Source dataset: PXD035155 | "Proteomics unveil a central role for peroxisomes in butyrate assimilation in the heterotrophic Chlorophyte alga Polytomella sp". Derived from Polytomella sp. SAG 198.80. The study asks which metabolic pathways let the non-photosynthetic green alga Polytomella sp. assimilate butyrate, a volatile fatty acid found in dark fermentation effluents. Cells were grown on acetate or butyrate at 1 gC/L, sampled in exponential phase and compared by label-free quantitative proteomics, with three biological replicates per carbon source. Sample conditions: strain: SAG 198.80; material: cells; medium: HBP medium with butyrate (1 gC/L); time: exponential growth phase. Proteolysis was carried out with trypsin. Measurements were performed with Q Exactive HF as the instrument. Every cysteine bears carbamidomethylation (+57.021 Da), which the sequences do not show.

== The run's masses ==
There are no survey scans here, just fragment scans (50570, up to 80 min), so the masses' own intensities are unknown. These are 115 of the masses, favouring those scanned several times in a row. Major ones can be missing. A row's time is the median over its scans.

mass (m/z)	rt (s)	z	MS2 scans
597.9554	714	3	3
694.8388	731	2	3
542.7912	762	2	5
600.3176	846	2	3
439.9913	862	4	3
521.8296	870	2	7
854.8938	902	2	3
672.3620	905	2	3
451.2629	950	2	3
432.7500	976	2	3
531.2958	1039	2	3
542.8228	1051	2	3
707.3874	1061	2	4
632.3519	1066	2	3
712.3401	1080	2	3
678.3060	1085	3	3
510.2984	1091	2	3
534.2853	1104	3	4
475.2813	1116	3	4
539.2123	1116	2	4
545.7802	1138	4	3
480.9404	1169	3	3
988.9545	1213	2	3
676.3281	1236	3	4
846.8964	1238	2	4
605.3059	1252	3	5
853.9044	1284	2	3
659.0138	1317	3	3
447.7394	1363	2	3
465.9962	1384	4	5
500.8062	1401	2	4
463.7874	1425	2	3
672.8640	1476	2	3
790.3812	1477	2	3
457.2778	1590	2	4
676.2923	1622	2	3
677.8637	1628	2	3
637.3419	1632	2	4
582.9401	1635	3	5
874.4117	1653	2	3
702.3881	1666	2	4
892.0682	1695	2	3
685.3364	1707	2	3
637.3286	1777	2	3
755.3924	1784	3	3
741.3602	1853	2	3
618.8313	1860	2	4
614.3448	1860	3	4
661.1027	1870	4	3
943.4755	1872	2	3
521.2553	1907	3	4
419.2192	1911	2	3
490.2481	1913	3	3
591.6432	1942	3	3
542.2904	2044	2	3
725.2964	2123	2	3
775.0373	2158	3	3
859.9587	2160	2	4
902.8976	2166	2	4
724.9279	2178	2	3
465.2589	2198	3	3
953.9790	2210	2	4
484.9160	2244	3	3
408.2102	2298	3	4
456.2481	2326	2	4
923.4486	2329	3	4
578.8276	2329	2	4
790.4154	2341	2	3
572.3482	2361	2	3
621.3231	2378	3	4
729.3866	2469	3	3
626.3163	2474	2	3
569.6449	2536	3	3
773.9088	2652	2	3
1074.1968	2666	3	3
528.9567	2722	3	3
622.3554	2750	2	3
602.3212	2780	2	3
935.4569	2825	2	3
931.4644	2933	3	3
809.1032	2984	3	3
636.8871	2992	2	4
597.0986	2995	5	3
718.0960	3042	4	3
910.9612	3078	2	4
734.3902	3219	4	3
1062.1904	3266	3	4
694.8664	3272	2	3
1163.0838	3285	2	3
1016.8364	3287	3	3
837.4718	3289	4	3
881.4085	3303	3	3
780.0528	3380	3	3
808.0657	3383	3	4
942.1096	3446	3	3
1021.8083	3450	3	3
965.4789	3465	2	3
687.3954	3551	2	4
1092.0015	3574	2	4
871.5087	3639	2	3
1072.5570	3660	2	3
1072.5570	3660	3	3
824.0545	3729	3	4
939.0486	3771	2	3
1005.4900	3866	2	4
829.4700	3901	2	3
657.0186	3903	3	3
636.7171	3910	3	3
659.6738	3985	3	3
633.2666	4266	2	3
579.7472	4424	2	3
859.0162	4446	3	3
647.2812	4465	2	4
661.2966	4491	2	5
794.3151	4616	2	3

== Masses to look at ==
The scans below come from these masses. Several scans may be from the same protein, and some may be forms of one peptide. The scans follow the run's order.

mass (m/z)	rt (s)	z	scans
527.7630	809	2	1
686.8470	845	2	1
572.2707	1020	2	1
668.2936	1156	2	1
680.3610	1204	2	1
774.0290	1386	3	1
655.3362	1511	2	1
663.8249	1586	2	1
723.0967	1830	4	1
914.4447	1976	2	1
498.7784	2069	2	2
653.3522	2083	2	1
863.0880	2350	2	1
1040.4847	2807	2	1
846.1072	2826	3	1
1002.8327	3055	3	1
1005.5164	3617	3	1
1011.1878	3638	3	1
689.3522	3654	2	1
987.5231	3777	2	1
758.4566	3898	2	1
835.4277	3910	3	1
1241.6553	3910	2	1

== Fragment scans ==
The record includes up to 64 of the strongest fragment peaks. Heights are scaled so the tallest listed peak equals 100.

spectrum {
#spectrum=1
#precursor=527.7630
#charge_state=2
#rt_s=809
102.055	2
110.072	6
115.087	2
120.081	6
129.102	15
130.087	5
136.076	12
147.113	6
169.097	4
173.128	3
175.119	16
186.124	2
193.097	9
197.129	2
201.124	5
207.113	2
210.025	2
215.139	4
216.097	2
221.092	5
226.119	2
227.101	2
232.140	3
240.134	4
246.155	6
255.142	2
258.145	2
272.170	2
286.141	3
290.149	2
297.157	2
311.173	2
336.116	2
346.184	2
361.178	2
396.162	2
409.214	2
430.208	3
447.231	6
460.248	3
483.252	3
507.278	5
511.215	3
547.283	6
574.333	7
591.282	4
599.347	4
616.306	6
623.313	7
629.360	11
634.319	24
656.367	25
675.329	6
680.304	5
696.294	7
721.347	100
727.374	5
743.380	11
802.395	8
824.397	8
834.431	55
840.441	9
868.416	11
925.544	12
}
Best hit: GYLSSSVEGR
Estimated probability: 99%
Matched peaks:
* 721.347 = y7
* 834.431 = y8
* 634.319 = y6
* 175.119 = y1
* 136.076 = imm. Y
* 193.097 = a2
* 547.283 = y5
* 616.306 = y6-H2O
* 201.124 = int(LS)
* 221.092 = b2
* 460.248 = y4
* 232.140 = y2
* 286.141 = int(VEG)
* 173.128 = int(LS-CO)
* 102.055 = imm. E

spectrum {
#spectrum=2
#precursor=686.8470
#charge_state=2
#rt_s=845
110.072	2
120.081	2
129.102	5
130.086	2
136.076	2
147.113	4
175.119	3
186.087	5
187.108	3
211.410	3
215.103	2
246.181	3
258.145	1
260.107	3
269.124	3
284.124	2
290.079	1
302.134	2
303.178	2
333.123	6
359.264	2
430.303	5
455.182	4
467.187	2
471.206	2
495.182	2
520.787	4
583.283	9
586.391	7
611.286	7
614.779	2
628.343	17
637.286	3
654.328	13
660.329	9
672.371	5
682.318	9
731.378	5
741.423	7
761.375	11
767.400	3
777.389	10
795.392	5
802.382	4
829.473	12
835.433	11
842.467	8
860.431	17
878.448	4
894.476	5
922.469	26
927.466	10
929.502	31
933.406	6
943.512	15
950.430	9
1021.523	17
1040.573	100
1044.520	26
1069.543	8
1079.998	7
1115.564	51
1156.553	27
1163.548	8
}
Best hit: ANM[+15.9949]PNGGEGVALVK
Estimated probability: 99%
Matched peaks:
* 1040.573 = y11
* 943.512 = y10
* 829.473 = y9
* 950.430 = b11-CH4SO
* 586.391 = y6
* 333.123 = b3
* 186.087 = b2
* 430.303 = y4
* 129.102 = y1-H2O
* 520.787 = y11 2+
* 147.113 = y1
* 269.124 = b3-CH4SO
* 246.181 = y2
* 359.264 = y3
* 130.086 = y1-NH3
Further peaks fit a co-eluting peptide: MQADSTLPVEQR [z=2] - y1 175.119, b2 260.107, y2 303.178, y5 628.343, y6 741.423, y8 929.502, y10 1115.564

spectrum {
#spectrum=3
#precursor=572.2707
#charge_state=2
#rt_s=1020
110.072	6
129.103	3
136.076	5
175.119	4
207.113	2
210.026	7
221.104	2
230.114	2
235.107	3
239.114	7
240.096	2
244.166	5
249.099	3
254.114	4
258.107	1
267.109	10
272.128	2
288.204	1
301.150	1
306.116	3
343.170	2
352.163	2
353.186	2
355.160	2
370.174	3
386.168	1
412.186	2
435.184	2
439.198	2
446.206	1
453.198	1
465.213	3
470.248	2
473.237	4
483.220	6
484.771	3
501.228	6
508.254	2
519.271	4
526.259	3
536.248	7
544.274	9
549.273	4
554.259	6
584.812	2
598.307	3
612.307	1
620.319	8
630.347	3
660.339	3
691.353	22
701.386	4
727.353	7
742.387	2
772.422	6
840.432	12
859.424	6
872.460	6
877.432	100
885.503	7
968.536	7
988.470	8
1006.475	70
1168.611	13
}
Best hit: HEWATSWAR
Estimated probability: 99%
Matched peaks:
* 877.432 = y7
* 1006.475 = y8
* 691.353 = y6
* 267.109 = b2
* 988.470 = y8-H2O
* 620.319 = y5
* 239.114 = a2
* 110.072 = imm. H
* 859.424 = y7-H2O
* 175.119 = y1
* 519.271 = y4
* 249.099 = b2-H2O
* 446.206 = int(WATS)

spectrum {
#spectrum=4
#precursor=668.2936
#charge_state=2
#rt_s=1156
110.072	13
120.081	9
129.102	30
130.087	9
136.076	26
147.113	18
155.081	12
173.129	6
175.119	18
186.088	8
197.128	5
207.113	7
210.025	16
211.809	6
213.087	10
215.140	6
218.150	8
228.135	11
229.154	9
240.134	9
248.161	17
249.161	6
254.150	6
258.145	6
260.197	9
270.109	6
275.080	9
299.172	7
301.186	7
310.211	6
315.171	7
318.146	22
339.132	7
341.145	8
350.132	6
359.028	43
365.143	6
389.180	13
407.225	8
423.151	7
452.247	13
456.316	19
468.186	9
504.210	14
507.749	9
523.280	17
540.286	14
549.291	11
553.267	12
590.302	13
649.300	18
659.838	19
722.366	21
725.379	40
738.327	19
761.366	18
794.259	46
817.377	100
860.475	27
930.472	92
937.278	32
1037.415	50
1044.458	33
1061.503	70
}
Best hit: NCMITYTNYR
Estimated probability: 98%
Matched peaks:
* 817.377 = y6
* 930.472 = y7
* 1061.503 = y8
* 136.076 = imm. Y
* 175.119 = y1
* 553.267 = y4
* 275.080 = b2

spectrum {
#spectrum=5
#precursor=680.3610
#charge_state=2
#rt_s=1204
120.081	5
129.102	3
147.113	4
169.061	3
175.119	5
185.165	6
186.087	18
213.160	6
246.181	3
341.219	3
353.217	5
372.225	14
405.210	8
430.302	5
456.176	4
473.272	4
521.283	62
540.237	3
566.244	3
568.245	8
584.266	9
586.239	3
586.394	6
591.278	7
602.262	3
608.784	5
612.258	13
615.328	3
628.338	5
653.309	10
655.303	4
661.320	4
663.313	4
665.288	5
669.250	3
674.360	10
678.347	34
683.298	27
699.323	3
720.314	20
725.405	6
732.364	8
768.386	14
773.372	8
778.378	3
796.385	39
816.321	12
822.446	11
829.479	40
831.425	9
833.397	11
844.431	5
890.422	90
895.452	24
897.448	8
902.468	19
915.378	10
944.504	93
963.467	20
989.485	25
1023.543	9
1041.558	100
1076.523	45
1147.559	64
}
Best hit: ANMPN[+0.9840]GGEGVALVK via the M+2 peak
Estimated probability: 65%
Other possibilities: anything else (confidence 35%)
Matched peaks:
* 1041.558 = y11
* 944.504 = y10
* 521.283 = y11 2+
* 829.479 = y9
* 186.087 = b2
* 1023.543 = y11-H2O
* 586.394 = y6
* 430.302 = y4
* 147.113 = y1
* 456.176 = int(PN[+0.9840]GGE)
* 129.102 = y1-H2O
* 169.061 = b2-NH3
* 246.181 = y2
* 341.219 = int(GVAL)

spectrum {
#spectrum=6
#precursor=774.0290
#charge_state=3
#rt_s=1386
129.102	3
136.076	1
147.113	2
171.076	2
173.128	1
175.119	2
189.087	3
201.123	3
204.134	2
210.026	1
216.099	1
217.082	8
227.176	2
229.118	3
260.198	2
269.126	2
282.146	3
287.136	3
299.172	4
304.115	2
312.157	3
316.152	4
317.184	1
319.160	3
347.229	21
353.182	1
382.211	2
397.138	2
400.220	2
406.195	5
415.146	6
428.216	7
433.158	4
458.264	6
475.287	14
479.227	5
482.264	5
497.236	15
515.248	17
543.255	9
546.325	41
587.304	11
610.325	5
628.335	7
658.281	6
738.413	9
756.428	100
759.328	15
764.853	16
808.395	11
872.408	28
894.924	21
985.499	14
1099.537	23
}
Best hit: TDSEVTVDMDKNILTDHSN[+0.9840]GK
Estimated probability: 98%
Matched peaks:
* 872.408 = y8
* 1099.537 = y10
* 894.924 = y16 2+
* 759.328 = y7
* 985.499 = y9
* 543.255 = y5
* 217.082 = b2
* 658.281 = y6
* 415.146 = b4-H2O
* 406.195 = y4
* 316.152 = int(SEV)
* 433.158 = b4
* 189.087 = a2
* 319.160 = y3
* 129.102 = y1-H2O
* 304.115 = b3
* 204.134 = y2
* 147.113 = y1

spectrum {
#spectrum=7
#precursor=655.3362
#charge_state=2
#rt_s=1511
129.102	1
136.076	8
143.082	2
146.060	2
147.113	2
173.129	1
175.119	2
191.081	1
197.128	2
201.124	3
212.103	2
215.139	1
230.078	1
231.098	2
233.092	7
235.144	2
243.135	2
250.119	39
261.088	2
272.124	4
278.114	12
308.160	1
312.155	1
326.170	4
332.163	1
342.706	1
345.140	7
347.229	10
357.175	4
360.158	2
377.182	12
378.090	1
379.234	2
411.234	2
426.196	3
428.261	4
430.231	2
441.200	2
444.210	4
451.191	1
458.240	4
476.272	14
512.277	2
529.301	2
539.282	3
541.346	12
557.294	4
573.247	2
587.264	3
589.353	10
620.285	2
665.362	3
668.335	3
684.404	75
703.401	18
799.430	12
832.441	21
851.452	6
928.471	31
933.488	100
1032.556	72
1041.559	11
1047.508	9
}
Best hit: NYVTENIESIK
Estimated probability: 99%
Matched peaks:
* 933.488 = y8
* 1032.556 = y9
* 250.119 = a2
* 832.441 = y7
* 703.401 = y6
* 476.272 = y4
* 278.114 = b2
* 377.182 = b3
* 589.353 = y5
* 347.229 = y3
* 136.076 = imm. Y
* 345.140 = int(TEN)
* 458.240 = y8-H2O 2+
* 444.210 = int(VTEN)
* 357.175 = int(ENI)
* 201.124 = int(VT)
* 147.113 = y1
* 360.158 = b3-NH3
* 231.098 = int(TE)
* 243.135 = int(IE)
* 261.088 = b2-NH3
* 215.139 = int(IE-CO)
* 173.129 = int(VT-CO)
* 129.102 = y1-H2O

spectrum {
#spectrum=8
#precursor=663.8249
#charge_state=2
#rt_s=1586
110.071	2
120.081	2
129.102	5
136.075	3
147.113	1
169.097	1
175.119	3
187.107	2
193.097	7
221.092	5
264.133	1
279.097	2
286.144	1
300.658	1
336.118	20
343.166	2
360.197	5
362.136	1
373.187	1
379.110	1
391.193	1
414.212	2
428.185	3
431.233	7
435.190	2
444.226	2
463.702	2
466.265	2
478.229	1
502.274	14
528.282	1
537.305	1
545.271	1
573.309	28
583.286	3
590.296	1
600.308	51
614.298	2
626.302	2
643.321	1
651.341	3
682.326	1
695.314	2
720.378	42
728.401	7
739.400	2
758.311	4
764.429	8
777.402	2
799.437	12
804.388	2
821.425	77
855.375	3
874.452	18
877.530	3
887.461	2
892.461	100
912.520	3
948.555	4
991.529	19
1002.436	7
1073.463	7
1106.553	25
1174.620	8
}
Best hit: GYDVATFAAAGAGR
Estimated probability: 99%
Matched peaks:
* 892.461 = y10
* 821.425 = y9
* 720.378 = y8
* 573.309 = y7
* 1106.553 = y12
* 336.118 = b3
* 991.529 = y11
* 874.452 = y10-H2O
* 502.274 = y6
* 193.097 = a2
* 431.233 = y5
* 221.092 = b2
* 360.197 = y4
* 136.075 = imm. Y
* 175.119 = y1
* 414.212 = y5-NH3
* 626.302 = y13-H2O 2+
* 120.081 = imm. F
* 279.097 = int(YD)
* 435.190 = b4
* 545.271 = y12-NH3 2+

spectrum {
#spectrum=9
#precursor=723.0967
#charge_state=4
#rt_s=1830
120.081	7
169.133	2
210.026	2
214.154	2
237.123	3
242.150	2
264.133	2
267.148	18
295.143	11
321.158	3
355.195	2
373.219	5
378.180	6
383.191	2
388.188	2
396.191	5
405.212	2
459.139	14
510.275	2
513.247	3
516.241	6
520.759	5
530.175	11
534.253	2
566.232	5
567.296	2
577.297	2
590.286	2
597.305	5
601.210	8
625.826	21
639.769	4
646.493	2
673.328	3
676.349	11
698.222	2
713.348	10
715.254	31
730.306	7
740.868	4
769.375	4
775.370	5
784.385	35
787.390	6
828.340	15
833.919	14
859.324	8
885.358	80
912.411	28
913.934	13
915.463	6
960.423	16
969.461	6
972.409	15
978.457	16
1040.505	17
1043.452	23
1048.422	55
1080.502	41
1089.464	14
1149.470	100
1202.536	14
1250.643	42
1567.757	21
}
Best hit: QYLEPVGFECVSETPLKEGESHPTR
Estimated probability: 99%
Matched peaks:
* 1250.643 = y11
* 1080.502 = y19 2+
* 784.385 = y14 2+
* 912.411 = y8
* 625.826 = y11 2+
* 1567.757 = y14
* 1040.505 = y9
* 978.457 = y17 2+
* 833.919 = y15 2+
* 913.934 = y16 2+
* 676.349 = y12 2+
* 713.348 = b6-NH3
* 120.081 = imm. F
* 516.241 = b4-H2O
* 787.390 = b7
* 969.461 = y17-H2O 2+
* 373.219 = y3
* 775.370 = y14-H2O 2+
* 597.305 = y5
* 520.759 = y9 2+
* 769.375 = b7-H2O
* 740.868 = y13 2+
* 534.253 = b4
* 383.191 = int(EPVG)
* 388.188 = b3-NH3
* 577.297 = y10 2+
* 405.212 = b3
* 264.133 = a2
* 510.275 = y4

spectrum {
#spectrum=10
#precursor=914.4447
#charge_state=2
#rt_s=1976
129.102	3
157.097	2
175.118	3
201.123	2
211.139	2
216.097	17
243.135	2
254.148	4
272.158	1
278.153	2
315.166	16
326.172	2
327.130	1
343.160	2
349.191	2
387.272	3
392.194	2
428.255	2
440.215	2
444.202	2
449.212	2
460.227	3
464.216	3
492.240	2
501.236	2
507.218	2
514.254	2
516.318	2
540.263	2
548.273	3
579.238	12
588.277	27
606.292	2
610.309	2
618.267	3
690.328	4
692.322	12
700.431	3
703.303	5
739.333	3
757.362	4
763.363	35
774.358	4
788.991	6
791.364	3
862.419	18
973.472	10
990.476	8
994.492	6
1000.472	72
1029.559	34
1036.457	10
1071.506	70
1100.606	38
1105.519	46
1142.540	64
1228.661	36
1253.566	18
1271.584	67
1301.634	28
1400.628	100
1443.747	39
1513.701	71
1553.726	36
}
Best hit: SQVIEEAASPLDSYYR
Estimated probability: 99%
Matched peaks:
* 1400.628 = y12
* 1000.472 = y8
* 1513.701 = y13
* 1071.506 = y9
* 1271.584 = y11
* 1142.540 = y10
* 588.277 = y4
* 862.419 = y15-NH3 2+
* 1253.566 = y11-H2O
* 216.097 = b2
* 315.166 = b3
* 994.492 = b10-H2O
* 703.303 = y5
* 757.362 = b7
* 175.118 = y1
* 326.172 = int(PLD)
* 540.263 = b5-NH3
* 243.135 = int(IE)
* 327.130 = int(YY)

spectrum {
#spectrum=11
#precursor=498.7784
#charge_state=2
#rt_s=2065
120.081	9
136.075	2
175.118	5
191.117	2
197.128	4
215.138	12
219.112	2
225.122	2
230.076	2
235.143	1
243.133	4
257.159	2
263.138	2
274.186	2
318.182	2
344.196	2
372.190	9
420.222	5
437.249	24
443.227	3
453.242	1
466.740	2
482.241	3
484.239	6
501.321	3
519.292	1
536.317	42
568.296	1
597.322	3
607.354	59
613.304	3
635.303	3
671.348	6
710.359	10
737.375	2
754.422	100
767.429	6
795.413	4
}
Best hit: ELFAVYVR
Estimated probability: 99%
Matched peaks:
* 754.422 = y6
* 607.354 = y5
* 536.317 = y4
* 437.249 = y3
* 215.138 = a2
* 372.190 = b3-H2O
* 120.081 = imm. F
* 420.222 = y3-NH3
* 175.118 = y1
* 243.133 = b2
* 443.227 = b4-H2O
* 274.186 = y2
* 257.159 = y2-NH3
* 263.138 = int(VY)
* 318.182 = int(FAV)
* 219.112 = int(FA)
* 136.075 = imm. Y
* 191.117 = int(FA-CO)
* 225.122 = b2-H2O
* 235.143 = int(VY-CO)
* 519.292 = y4-NH3

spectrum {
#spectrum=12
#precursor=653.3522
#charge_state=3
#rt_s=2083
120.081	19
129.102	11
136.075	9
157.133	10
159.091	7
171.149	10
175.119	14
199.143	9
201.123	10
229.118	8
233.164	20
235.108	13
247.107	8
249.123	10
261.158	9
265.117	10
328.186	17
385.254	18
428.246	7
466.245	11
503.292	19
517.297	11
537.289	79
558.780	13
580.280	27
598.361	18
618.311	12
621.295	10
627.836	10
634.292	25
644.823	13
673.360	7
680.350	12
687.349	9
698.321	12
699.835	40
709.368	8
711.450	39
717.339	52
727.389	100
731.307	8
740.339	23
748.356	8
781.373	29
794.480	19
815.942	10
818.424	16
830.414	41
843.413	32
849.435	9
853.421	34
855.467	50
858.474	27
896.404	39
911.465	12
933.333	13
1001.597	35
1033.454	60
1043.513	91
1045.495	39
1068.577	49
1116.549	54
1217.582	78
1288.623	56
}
Best hit: VVEVLQATASQLHSNFGR via the M+2 peak
Estimated probability: 99%
Matched peaks:
* 1217.582 = y11
* 1288.623 = y12
* 1116.549 = y10
* 717.339 = y6
* 830.414 = y7
* 699.835 = y13-H2O 2+
* 580.280 = y5
* 120.081 = imm. F
* 328.186 = b3
* 175.119 = y1
* 644.823 = y12 2+
* 558.780 = y10 2+
* 171.149 = a2
* 199.143 = b2

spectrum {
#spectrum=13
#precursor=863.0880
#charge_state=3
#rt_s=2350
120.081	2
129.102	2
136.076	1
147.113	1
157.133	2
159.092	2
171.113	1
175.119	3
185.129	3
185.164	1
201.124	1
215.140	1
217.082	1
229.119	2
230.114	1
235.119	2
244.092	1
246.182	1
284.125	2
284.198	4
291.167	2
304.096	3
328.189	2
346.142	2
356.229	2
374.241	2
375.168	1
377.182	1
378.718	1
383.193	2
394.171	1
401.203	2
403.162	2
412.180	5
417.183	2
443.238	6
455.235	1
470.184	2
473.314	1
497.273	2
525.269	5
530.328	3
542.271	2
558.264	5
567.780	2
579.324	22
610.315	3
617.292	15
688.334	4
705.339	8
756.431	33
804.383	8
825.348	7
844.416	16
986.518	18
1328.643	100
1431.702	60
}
Best hit: IATDWTSPHFPNSFTEPEGVQVK
Estimated probability: 99%
Matched peaks:
* 1431.702 = y13
* 756.431 = y7
* 986.518 = y9
* 443.238 = y8 2+
* 688.334 = b6
* 185.129 = b2
* 530.328 = y5
* 403.162 = int(TDW)
* 159.092 = imm. W
* 120.081 = imm. F
* 356.229 = y3-H2O
* 401.203 = b4
* 129.102 = y1-H2O
* 383.193 = b4-H2O
* 374.241 = y3
* 284.125 = int(PEG)
* 157.133 = a2
* 473.314 = y4
* 378.718 = y7 2+
* 147.113 = y1
* 375.168 = int(WTS)
* 246.182 = y2

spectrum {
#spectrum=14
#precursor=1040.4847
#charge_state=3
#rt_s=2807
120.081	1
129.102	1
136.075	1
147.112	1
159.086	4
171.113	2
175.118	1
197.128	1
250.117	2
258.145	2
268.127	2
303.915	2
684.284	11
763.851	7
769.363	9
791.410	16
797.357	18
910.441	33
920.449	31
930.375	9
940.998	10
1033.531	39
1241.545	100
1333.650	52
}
Best hit: DGCTIHIIDTDPTSASTGGWLEDTSLVEK via the M+1 peak
Estimated probability: 90%
Matched peaks:
* 1241.545 = b11
* 1333.650 = y12
* 1033.531 = y9
* 910.441 = b8
* 920.449 = y8
* 797.357 = b7
* 791.410 = y7
* 684.284 = b6
* 769.363 = a7
* 763.851 = b14 2+
* 258.145 = y2-H2O
* 129.102 = y1-H2O
* 147.112 = y1

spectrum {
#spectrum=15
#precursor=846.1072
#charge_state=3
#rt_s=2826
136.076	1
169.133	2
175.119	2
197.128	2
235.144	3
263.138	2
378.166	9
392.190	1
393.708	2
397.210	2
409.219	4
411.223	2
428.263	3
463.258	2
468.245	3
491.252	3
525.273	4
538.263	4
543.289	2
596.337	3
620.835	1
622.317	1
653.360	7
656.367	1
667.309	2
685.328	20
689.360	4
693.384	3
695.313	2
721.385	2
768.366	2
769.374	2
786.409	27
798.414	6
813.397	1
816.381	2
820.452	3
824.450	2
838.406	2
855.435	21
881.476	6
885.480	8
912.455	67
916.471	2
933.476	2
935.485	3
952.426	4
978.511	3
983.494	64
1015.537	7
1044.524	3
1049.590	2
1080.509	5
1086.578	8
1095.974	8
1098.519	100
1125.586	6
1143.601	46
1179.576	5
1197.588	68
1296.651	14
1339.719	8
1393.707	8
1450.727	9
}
Best hit: VYDLKPIGEAGPVVDAGGIFEYAR
Estimated probability: 99%
Matched peaks:
* 1098.519 = y10
* 1197.588 = y11
* 912.455 = y8
* 983.494 = y9
* 1143.601 = b11
* 855.435 = y7
* 685.328 = y5
* 1296.651 = y12
* 378.166 = b3
* 1450.727 = y14
* 1339.719 = b13
* 1086.578 = b10
* 1393.707 = y13
* 1015.537 = b9
* 798.414 = y6
* 1125.586 = b11-H2O
* 1179.576 = y11-H2O
* 1080.509 = y10-H2O
* 538.263 = y4
* 409.219 = y3
* 468.245 = int(PIGEA)
* 235.144 = a2
* 491.252 = b4
* 411.223 = int(PVVD)
* 169.133 = int(PV-CO)
* 838.406 = y7-NH3
* 397.210 = int(PIGE)
* 175.119 = y1
* 263.138 = b2
* 197.128 = int(PV)
* 620.835 = b12 2+
* 136.076 = imm. Y
* 392.190 = y3-NH3

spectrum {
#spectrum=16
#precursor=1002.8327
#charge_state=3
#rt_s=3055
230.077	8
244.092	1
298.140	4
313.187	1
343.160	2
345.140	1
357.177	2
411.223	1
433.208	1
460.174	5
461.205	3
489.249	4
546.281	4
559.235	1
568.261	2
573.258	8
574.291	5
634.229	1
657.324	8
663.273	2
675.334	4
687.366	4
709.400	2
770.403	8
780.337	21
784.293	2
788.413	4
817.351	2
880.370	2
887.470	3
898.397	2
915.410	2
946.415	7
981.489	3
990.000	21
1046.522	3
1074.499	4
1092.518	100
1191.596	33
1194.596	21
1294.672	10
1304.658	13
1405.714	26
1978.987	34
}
Best hit: DNIDTDQIIPAEYLTLVPSKPDEYEK
Estimated probability: 90%
Matched peaks:
* 1092.518 = y9
* 1978.987 = y17
* 1191.596 = y10
* 1405.714 = y12
* 780.337 = y6
* 990.000 = y17 2+
* 1304.658 = y11
* 230.077 = b2
* 675.334 = int(PAEYLT)
* 1074.499 = y9-H2O
* 298.140 = int(PAE)
* 981.489 = y17-NH3 2+
* 461.205 = int(PAEY)
* 915.410 = b8
* 357.177 = int(DQI)
* 343.160 = b3
* 568.261 = y4
* 244.092 = int(DQ)
* 559.235 = b5
* 634.229 = int(PDEYE)
* 313.187 = int(PSK)
* 411.223 = int(IPAE)
* 345.140 = int(TDQ)

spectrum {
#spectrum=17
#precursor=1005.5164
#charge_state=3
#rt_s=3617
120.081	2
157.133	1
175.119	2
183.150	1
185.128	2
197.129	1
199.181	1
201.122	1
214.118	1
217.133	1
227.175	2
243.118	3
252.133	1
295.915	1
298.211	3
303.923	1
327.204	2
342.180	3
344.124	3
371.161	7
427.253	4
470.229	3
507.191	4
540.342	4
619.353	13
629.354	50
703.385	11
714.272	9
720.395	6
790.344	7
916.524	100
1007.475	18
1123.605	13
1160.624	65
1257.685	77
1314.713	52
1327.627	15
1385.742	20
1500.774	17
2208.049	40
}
Best hit: LLALEYPMDPSADVNAGPPFPVTPALYR
Estimated probability: 90%
Matched peaks:
* 916.524 = y8
* 1257.685 = y11
* 1160.624 = y10
* 1314.713 = y12
* 629.354 = y11 2+
* 1385.742 = y13
* 619.353 = y5
* 703.385 = y6-NH3
* 720.395 = y6
* 427.253 = int(LALE)
* 540.342 = b5
* 507.191 = int(YPMD)
* 298.211 = b3
* 342.180 = int(PPF)
* 344.124 = int(PMD)
* 227.175 = b2
* 175.119 = y1
* 185.128 = int(LA)
* 120.081 = imm. F
* 214.118 = int(VN)
* 201.122 = int(VT)
* 199.181 = a2
* 157.133 = int(LA-CO)
* 197.129 = int(PV)
* 252.133 = int(GPP)

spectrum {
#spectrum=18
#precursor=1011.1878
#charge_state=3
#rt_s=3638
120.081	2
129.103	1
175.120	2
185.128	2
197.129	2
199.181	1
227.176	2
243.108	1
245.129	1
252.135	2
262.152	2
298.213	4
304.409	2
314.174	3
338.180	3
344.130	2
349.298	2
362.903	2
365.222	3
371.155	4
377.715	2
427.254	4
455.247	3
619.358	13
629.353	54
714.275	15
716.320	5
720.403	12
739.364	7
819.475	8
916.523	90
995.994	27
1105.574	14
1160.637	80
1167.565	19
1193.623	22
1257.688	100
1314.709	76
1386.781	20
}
Best hit: LLALEYPM[+15.9949]DPSADVNAGPPFPVTPALYR via the M+1 peak
Estimated probability: 85%
Other possibilities: anything else (confidence 15%)
Matched peaks:
* 1257.688 = y11
* 916.523 = y8
* 1160.637 = y10
* 1314.709 = y12
* 629.353 = y11 2+
* 619.358 = y5
* 720.403 = y6
* 819.475 = y7
* 427.254 = int(LALE)
* 371.155 = int(DPSA)
* 298.213 = b3
* 338.180 = y2
* 227.176 = b2
* 175.120 = y1
* 197.129 = int(PV)
* 185.128 = int(LA)
* 120.081 = imm. F
* 252.135 = int(GPP)
* 243.108 = int(NAG)
* 199.181 = a2
* 245.129 = int(PF)

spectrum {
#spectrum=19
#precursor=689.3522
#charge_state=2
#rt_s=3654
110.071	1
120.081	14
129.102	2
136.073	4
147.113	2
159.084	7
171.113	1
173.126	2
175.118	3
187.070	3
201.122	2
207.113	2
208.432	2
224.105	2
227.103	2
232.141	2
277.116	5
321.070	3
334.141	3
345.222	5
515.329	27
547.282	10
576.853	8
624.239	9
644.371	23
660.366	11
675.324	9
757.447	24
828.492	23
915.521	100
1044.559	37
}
Best hit: DAFESALEGILGR
Estimated probability: 99%
Matched peaks:
* 915.521 = y9
* 1044.559 = y10
* 515.329 = y5
* 757.447 = y7
* 644.371 = y6
* 828.492 = y8
* 120.081 = imm. F
* 345.222 = y3
* 277.116 = int(FE)
* 334.141 = b3
* 175.118 = y1
* 187.070 = b2
* 232.141 = y2
* 171.113 = int(GI)

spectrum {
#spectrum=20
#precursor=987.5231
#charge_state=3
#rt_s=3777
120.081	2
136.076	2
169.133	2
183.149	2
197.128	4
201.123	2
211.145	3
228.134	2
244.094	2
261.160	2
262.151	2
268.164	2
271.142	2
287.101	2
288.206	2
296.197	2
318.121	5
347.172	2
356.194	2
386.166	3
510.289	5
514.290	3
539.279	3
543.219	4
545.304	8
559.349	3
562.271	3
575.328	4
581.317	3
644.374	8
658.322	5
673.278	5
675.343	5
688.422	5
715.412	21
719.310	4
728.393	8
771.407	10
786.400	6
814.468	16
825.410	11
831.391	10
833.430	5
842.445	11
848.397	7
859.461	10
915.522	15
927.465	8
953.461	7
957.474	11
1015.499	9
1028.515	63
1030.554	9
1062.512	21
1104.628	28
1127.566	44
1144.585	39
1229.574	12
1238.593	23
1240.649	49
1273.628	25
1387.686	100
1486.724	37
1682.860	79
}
Best hit: NTFAQLLAYGVVPVVNENDTVAVQELR via the M+1 peak
Estimated probability: 99%
Matched peaks:
* 1387.686 = y12
* 1682.860 = y15
* 1127.566 = y10-NH3
* 1144.585 = y10
* 1486.724 = y13
* 1273.628 = y11
* 715.412 = y6
* 1062.512 = b10-NH3
* 814.468 = y7
* 915.522 = y8
* 842.445 = b8-NH3
* 771.407 = b7-NH3
* 859.461 = b8
* 1030.554 = y9
* 545.304 = y4
* 644.374 = y5
* 658.322 = b6-NH3
* 833.430 = y15-NH3 2+
* 675.343 = b6
* 197.128 = int(VP)
* 539.279 = int(PVVNE)
* 562.271 = b5
* 347.172 = int(FAQ)
* 120.081 = imm. F
* 201.123 = int(TV)
* 296.197 = int(VVP)
* 228.134 = int(VQ)
* 169.133 = int(VP-CO)
* 244.094 = int(NE)
* 136.076 = imm. Y
* 288.206 = y2

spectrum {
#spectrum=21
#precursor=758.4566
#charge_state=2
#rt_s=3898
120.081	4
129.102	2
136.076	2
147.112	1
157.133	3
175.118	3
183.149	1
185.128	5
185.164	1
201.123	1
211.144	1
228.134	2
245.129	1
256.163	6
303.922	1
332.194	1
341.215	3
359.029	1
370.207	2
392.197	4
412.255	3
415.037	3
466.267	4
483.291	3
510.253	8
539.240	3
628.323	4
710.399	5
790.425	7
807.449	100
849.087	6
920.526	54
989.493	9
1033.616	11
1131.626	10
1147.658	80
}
Best hit: ALAINLLPFFLQR
Estimated probability: 99%
Matched peaks:
* 807.449 = y6
* 1147.658 = y9
* 920.526 = y7
* 1033.616 = y8
* 790.425 = y6-NH3
* 256.163 = b3
* 185.128 = b2
* 710.399 = y5
* 120.081 = imm. F
* 466.267 = b5-NH3
* 392.197 = int(PFF)
* 412.255 = int(LAIN)
* 341.215 = int(INL)
* 483.291 = b5
* 175.118 = y1
* 157.133 = a2
* 228.134 = int(IN)
* 211.144 = int(LP)
* 245.129 = int(PF)
* 183.149 = int(LP-CO)

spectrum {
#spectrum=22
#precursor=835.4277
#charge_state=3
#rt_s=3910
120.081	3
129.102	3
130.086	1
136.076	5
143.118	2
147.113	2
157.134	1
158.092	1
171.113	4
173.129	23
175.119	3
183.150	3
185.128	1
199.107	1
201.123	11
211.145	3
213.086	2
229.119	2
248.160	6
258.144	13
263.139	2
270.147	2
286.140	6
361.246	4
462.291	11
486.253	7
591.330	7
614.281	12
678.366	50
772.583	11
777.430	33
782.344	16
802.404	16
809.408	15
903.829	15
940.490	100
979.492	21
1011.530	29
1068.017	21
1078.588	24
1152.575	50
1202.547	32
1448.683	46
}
Best hit: SLGLDLSTVAVETANAYVSETLTK plus a sodium ion in place of a proton (+21.982 Da), site not determined
Estimated probability: 90%
Matched peaks:
* 940.490 = y8
* 1152.575 = y22 2+
* 678.366 = y6
* 777.430 = y7
* 1011.530 = y9
* 1078.588 = b11
* 173.129 = a2
* 979.492 = b10
* 809.408 = b8
* 258.144 = b3
* 462.291 = y4
* 201.123 = b2
* 591.330 = y5
* 248.160 = y2
* 136.076 = imm. Y
* 361.246 = y3
* 171.113 = int(LG)
* 129.102 = y1-H2O
* 147.113 = y1
* 143.118 = int(LG-CO)
* 229.119 = int(VE)
* 263.139 = int(YV)
* 130.086 = y1-NH3

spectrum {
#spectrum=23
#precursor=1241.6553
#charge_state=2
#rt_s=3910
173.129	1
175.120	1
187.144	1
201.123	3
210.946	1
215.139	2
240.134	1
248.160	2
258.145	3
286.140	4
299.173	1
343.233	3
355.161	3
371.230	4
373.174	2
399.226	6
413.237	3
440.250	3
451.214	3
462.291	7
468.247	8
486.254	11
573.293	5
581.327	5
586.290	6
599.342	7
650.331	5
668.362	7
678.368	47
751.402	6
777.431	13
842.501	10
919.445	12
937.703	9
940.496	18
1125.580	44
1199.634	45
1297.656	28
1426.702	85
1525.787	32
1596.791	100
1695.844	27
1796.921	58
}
Compared with scan 22, this peptide measures about 21.97 Da lighter. Recurring here: that scan's b2, b3, y2, y4, y6, y7 and y8.
Best hit: SLGLDLSTVAVETANAYVSETLTK
Estimated probability: 99%
Matched peaks:
* 1596.791 = y15
* 1426.702 = y13
* 1796.921 = y17
* 678.368 = y6
* 1125.580 = y10
* 1525.787 = y14
* 1297.656 = y12
* 940.496 = y8
* 777.431 = y7
* 486.254 = b5
* 468.247 = b5-H2O
* 462.291 = y4
* 668.362 = b7-H2O
* 599.342 = b6
* 399.226 = int(LGLD)
* 581.327 = b6-H2O
* 286.140 = int(GLD)
* 371.230 = b4
* 201.123 = b2
* 258.145 = b3
* 343.233 = y3-H2O
* 215.139 = int(TL)
* 248.160 = y2
* 173.129 = a2
* 240.134 = b3-H2O
* 187.144 = int(TL-CO)

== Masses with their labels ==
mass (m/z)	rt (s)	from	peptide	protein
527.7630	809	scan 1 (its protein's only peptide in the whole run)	GYLSSSVEGR	mRNA export factor (A0A7S0V4M5) (rests on one peptide)
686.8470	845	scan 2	ANM[+15.9949]PNGGEGVALVK	Thiopurine S-methyltransferase (A0A6U0VE35)
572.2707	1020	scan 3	HEWATSWAR	Thiopurine S-methyltransferase (A0A6U0VE35)
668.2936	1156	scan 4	NCMITYTNYR	Squalene cyclase C-terminal domain-containing protein (A0A7S0URT6)
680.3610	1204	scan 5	ANMPN[+0.9840]GGEGVALVK via the M+2 peak (uncertain)	Thiopurine S-methyltransferase (A0A6U0VE35), if the peptide is right
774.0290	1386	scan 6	TDSEVTVDMDKNILTDHSN[+0.9840]GK	3-isopropylmalate dehydratase (A6XGU6)
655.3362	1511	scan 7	NYVTENIESIK	Thiopurine S-methyltransferase (A0A6U0VE35)
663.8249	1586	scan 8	GYDVATFAAAGAGR	Thiopurine S-methyltransferase (A0A6U0VE35)
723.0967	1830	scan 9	QYLEPVGFECVSETPLKEGESHPTR	Thiopurine S-methyltransferase (A0A6U0VE35)
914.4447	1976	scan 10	SQVIEEAASPLDSYYR	Squalene cyclase C-terminal domain-containing protein (A0A7S0URT6)
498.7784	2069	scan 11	ELFAVYVR	Thiopurine S-methyltransferase (A0A6U0VE35)
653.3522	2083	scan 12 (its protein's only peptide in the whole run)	VVEVLQATASQLHSNFGR via the M+2 peak	Uncharacterized protein (A0A7S0VR19) (rests on one peptide)
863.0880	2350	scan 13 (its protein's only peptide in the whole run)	IATDWTSPHFPNSFTEPEGVQVK	Glycosyltransferase family 92 protein (A0A7S0YDD0) (rests on one peptide)
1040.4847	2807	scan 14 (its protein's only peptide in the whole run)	DGCTIHIIDTDPTSASTGGWLEDTSLVEK via the M+1 peak	CAP-Gly domain-containing protein (A0A7S0UTP4) (rests on one peptide)
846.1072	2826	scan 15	VYDLKPIGEAGPVVDAGGIFEYAR	3-isopropylmalate dehydratase (A6XGU6)
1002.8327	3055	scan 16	DNIDTDQIIPAEYLTLVPSKPDEYEK	3-isopropylmalate dehydratase (A6XGU6)
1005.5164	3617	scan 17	LLALEYPMDPSADVNAGPPFPVTPALYR	Thiopurine S-methyltransferase (A0A6U0VE35)
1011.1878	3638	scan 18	LLALEYPM[+15.9949]DPSADVNAGPPFPVTPALYR via the M+1 peak	Thiopurine S-methyltransferase (A0A6U0VE35)
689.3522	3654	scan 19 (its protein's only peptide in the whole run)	DAFESALEGILGR	SRP54-type proteins GTP-binding domain-containing protein (A0A7S0V9Z3) (rests on one peptide)
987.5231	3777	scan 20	NTFAQLLAYGVVPVVNENDTVAVQELR via the M+1 peak	Aspartate/glutamate/uridylate kinase domain-containing protein (A0A7S0VA30)
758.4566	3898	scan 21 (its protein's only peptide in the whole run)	ALAINLLPFFLQR	Uncharacterized protein (A0A7S0VR19) (rests on one peptide)
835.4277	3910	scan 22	SLGLDLSTVAVETANAYVSETLTK plus a sodium ion in place of a proton (+21.982 Da), site not determined	Thiopurine S-methyltransferase (A0A6U0VE35)
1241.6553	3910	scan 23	SLGLDLSTVAVETANAYVSETLTK	Thiopurine S-methyltransferase (A0A6U0VE35)

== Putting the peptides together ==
- Scans 2, 3, 7, 8, 9, 11, 17, 18, 22 and 23: 8 peptides of Thiopurine S-methyltransferase (PPAR00522_LOCUS8083, A0A6U0VE35, Polytomella parva). These scans cover residues 94-104, 116-167, 199-207, 215-267 and 271-278 of its 279 residues. Scan 5 may belong here too.
- Scans 4 and 10: 2 peptides of Squalene cyclase C-terminal domain-containing protein (PPAR00522_LOCUS6557, A0A7S0URT6, Polytomella parva). These scans cover residues 44-59 and 345-354 of its 375 residues.
- Scans 6, 15 and 16: 3 peptides of 3-isopropylmalate dehydratase (A6XGU6, Polytomella parva). These scans cover residues 13-38 and 130-174 of its 182 residues.
- Scans 12 and 21: 2 peptides of Uncharacterized protein (PPAR00522_LOCUS22523, A0A7S0VR19, Polytomella parva). These scans cover residues 490-507 and 1072-1084 of its 1140 residues.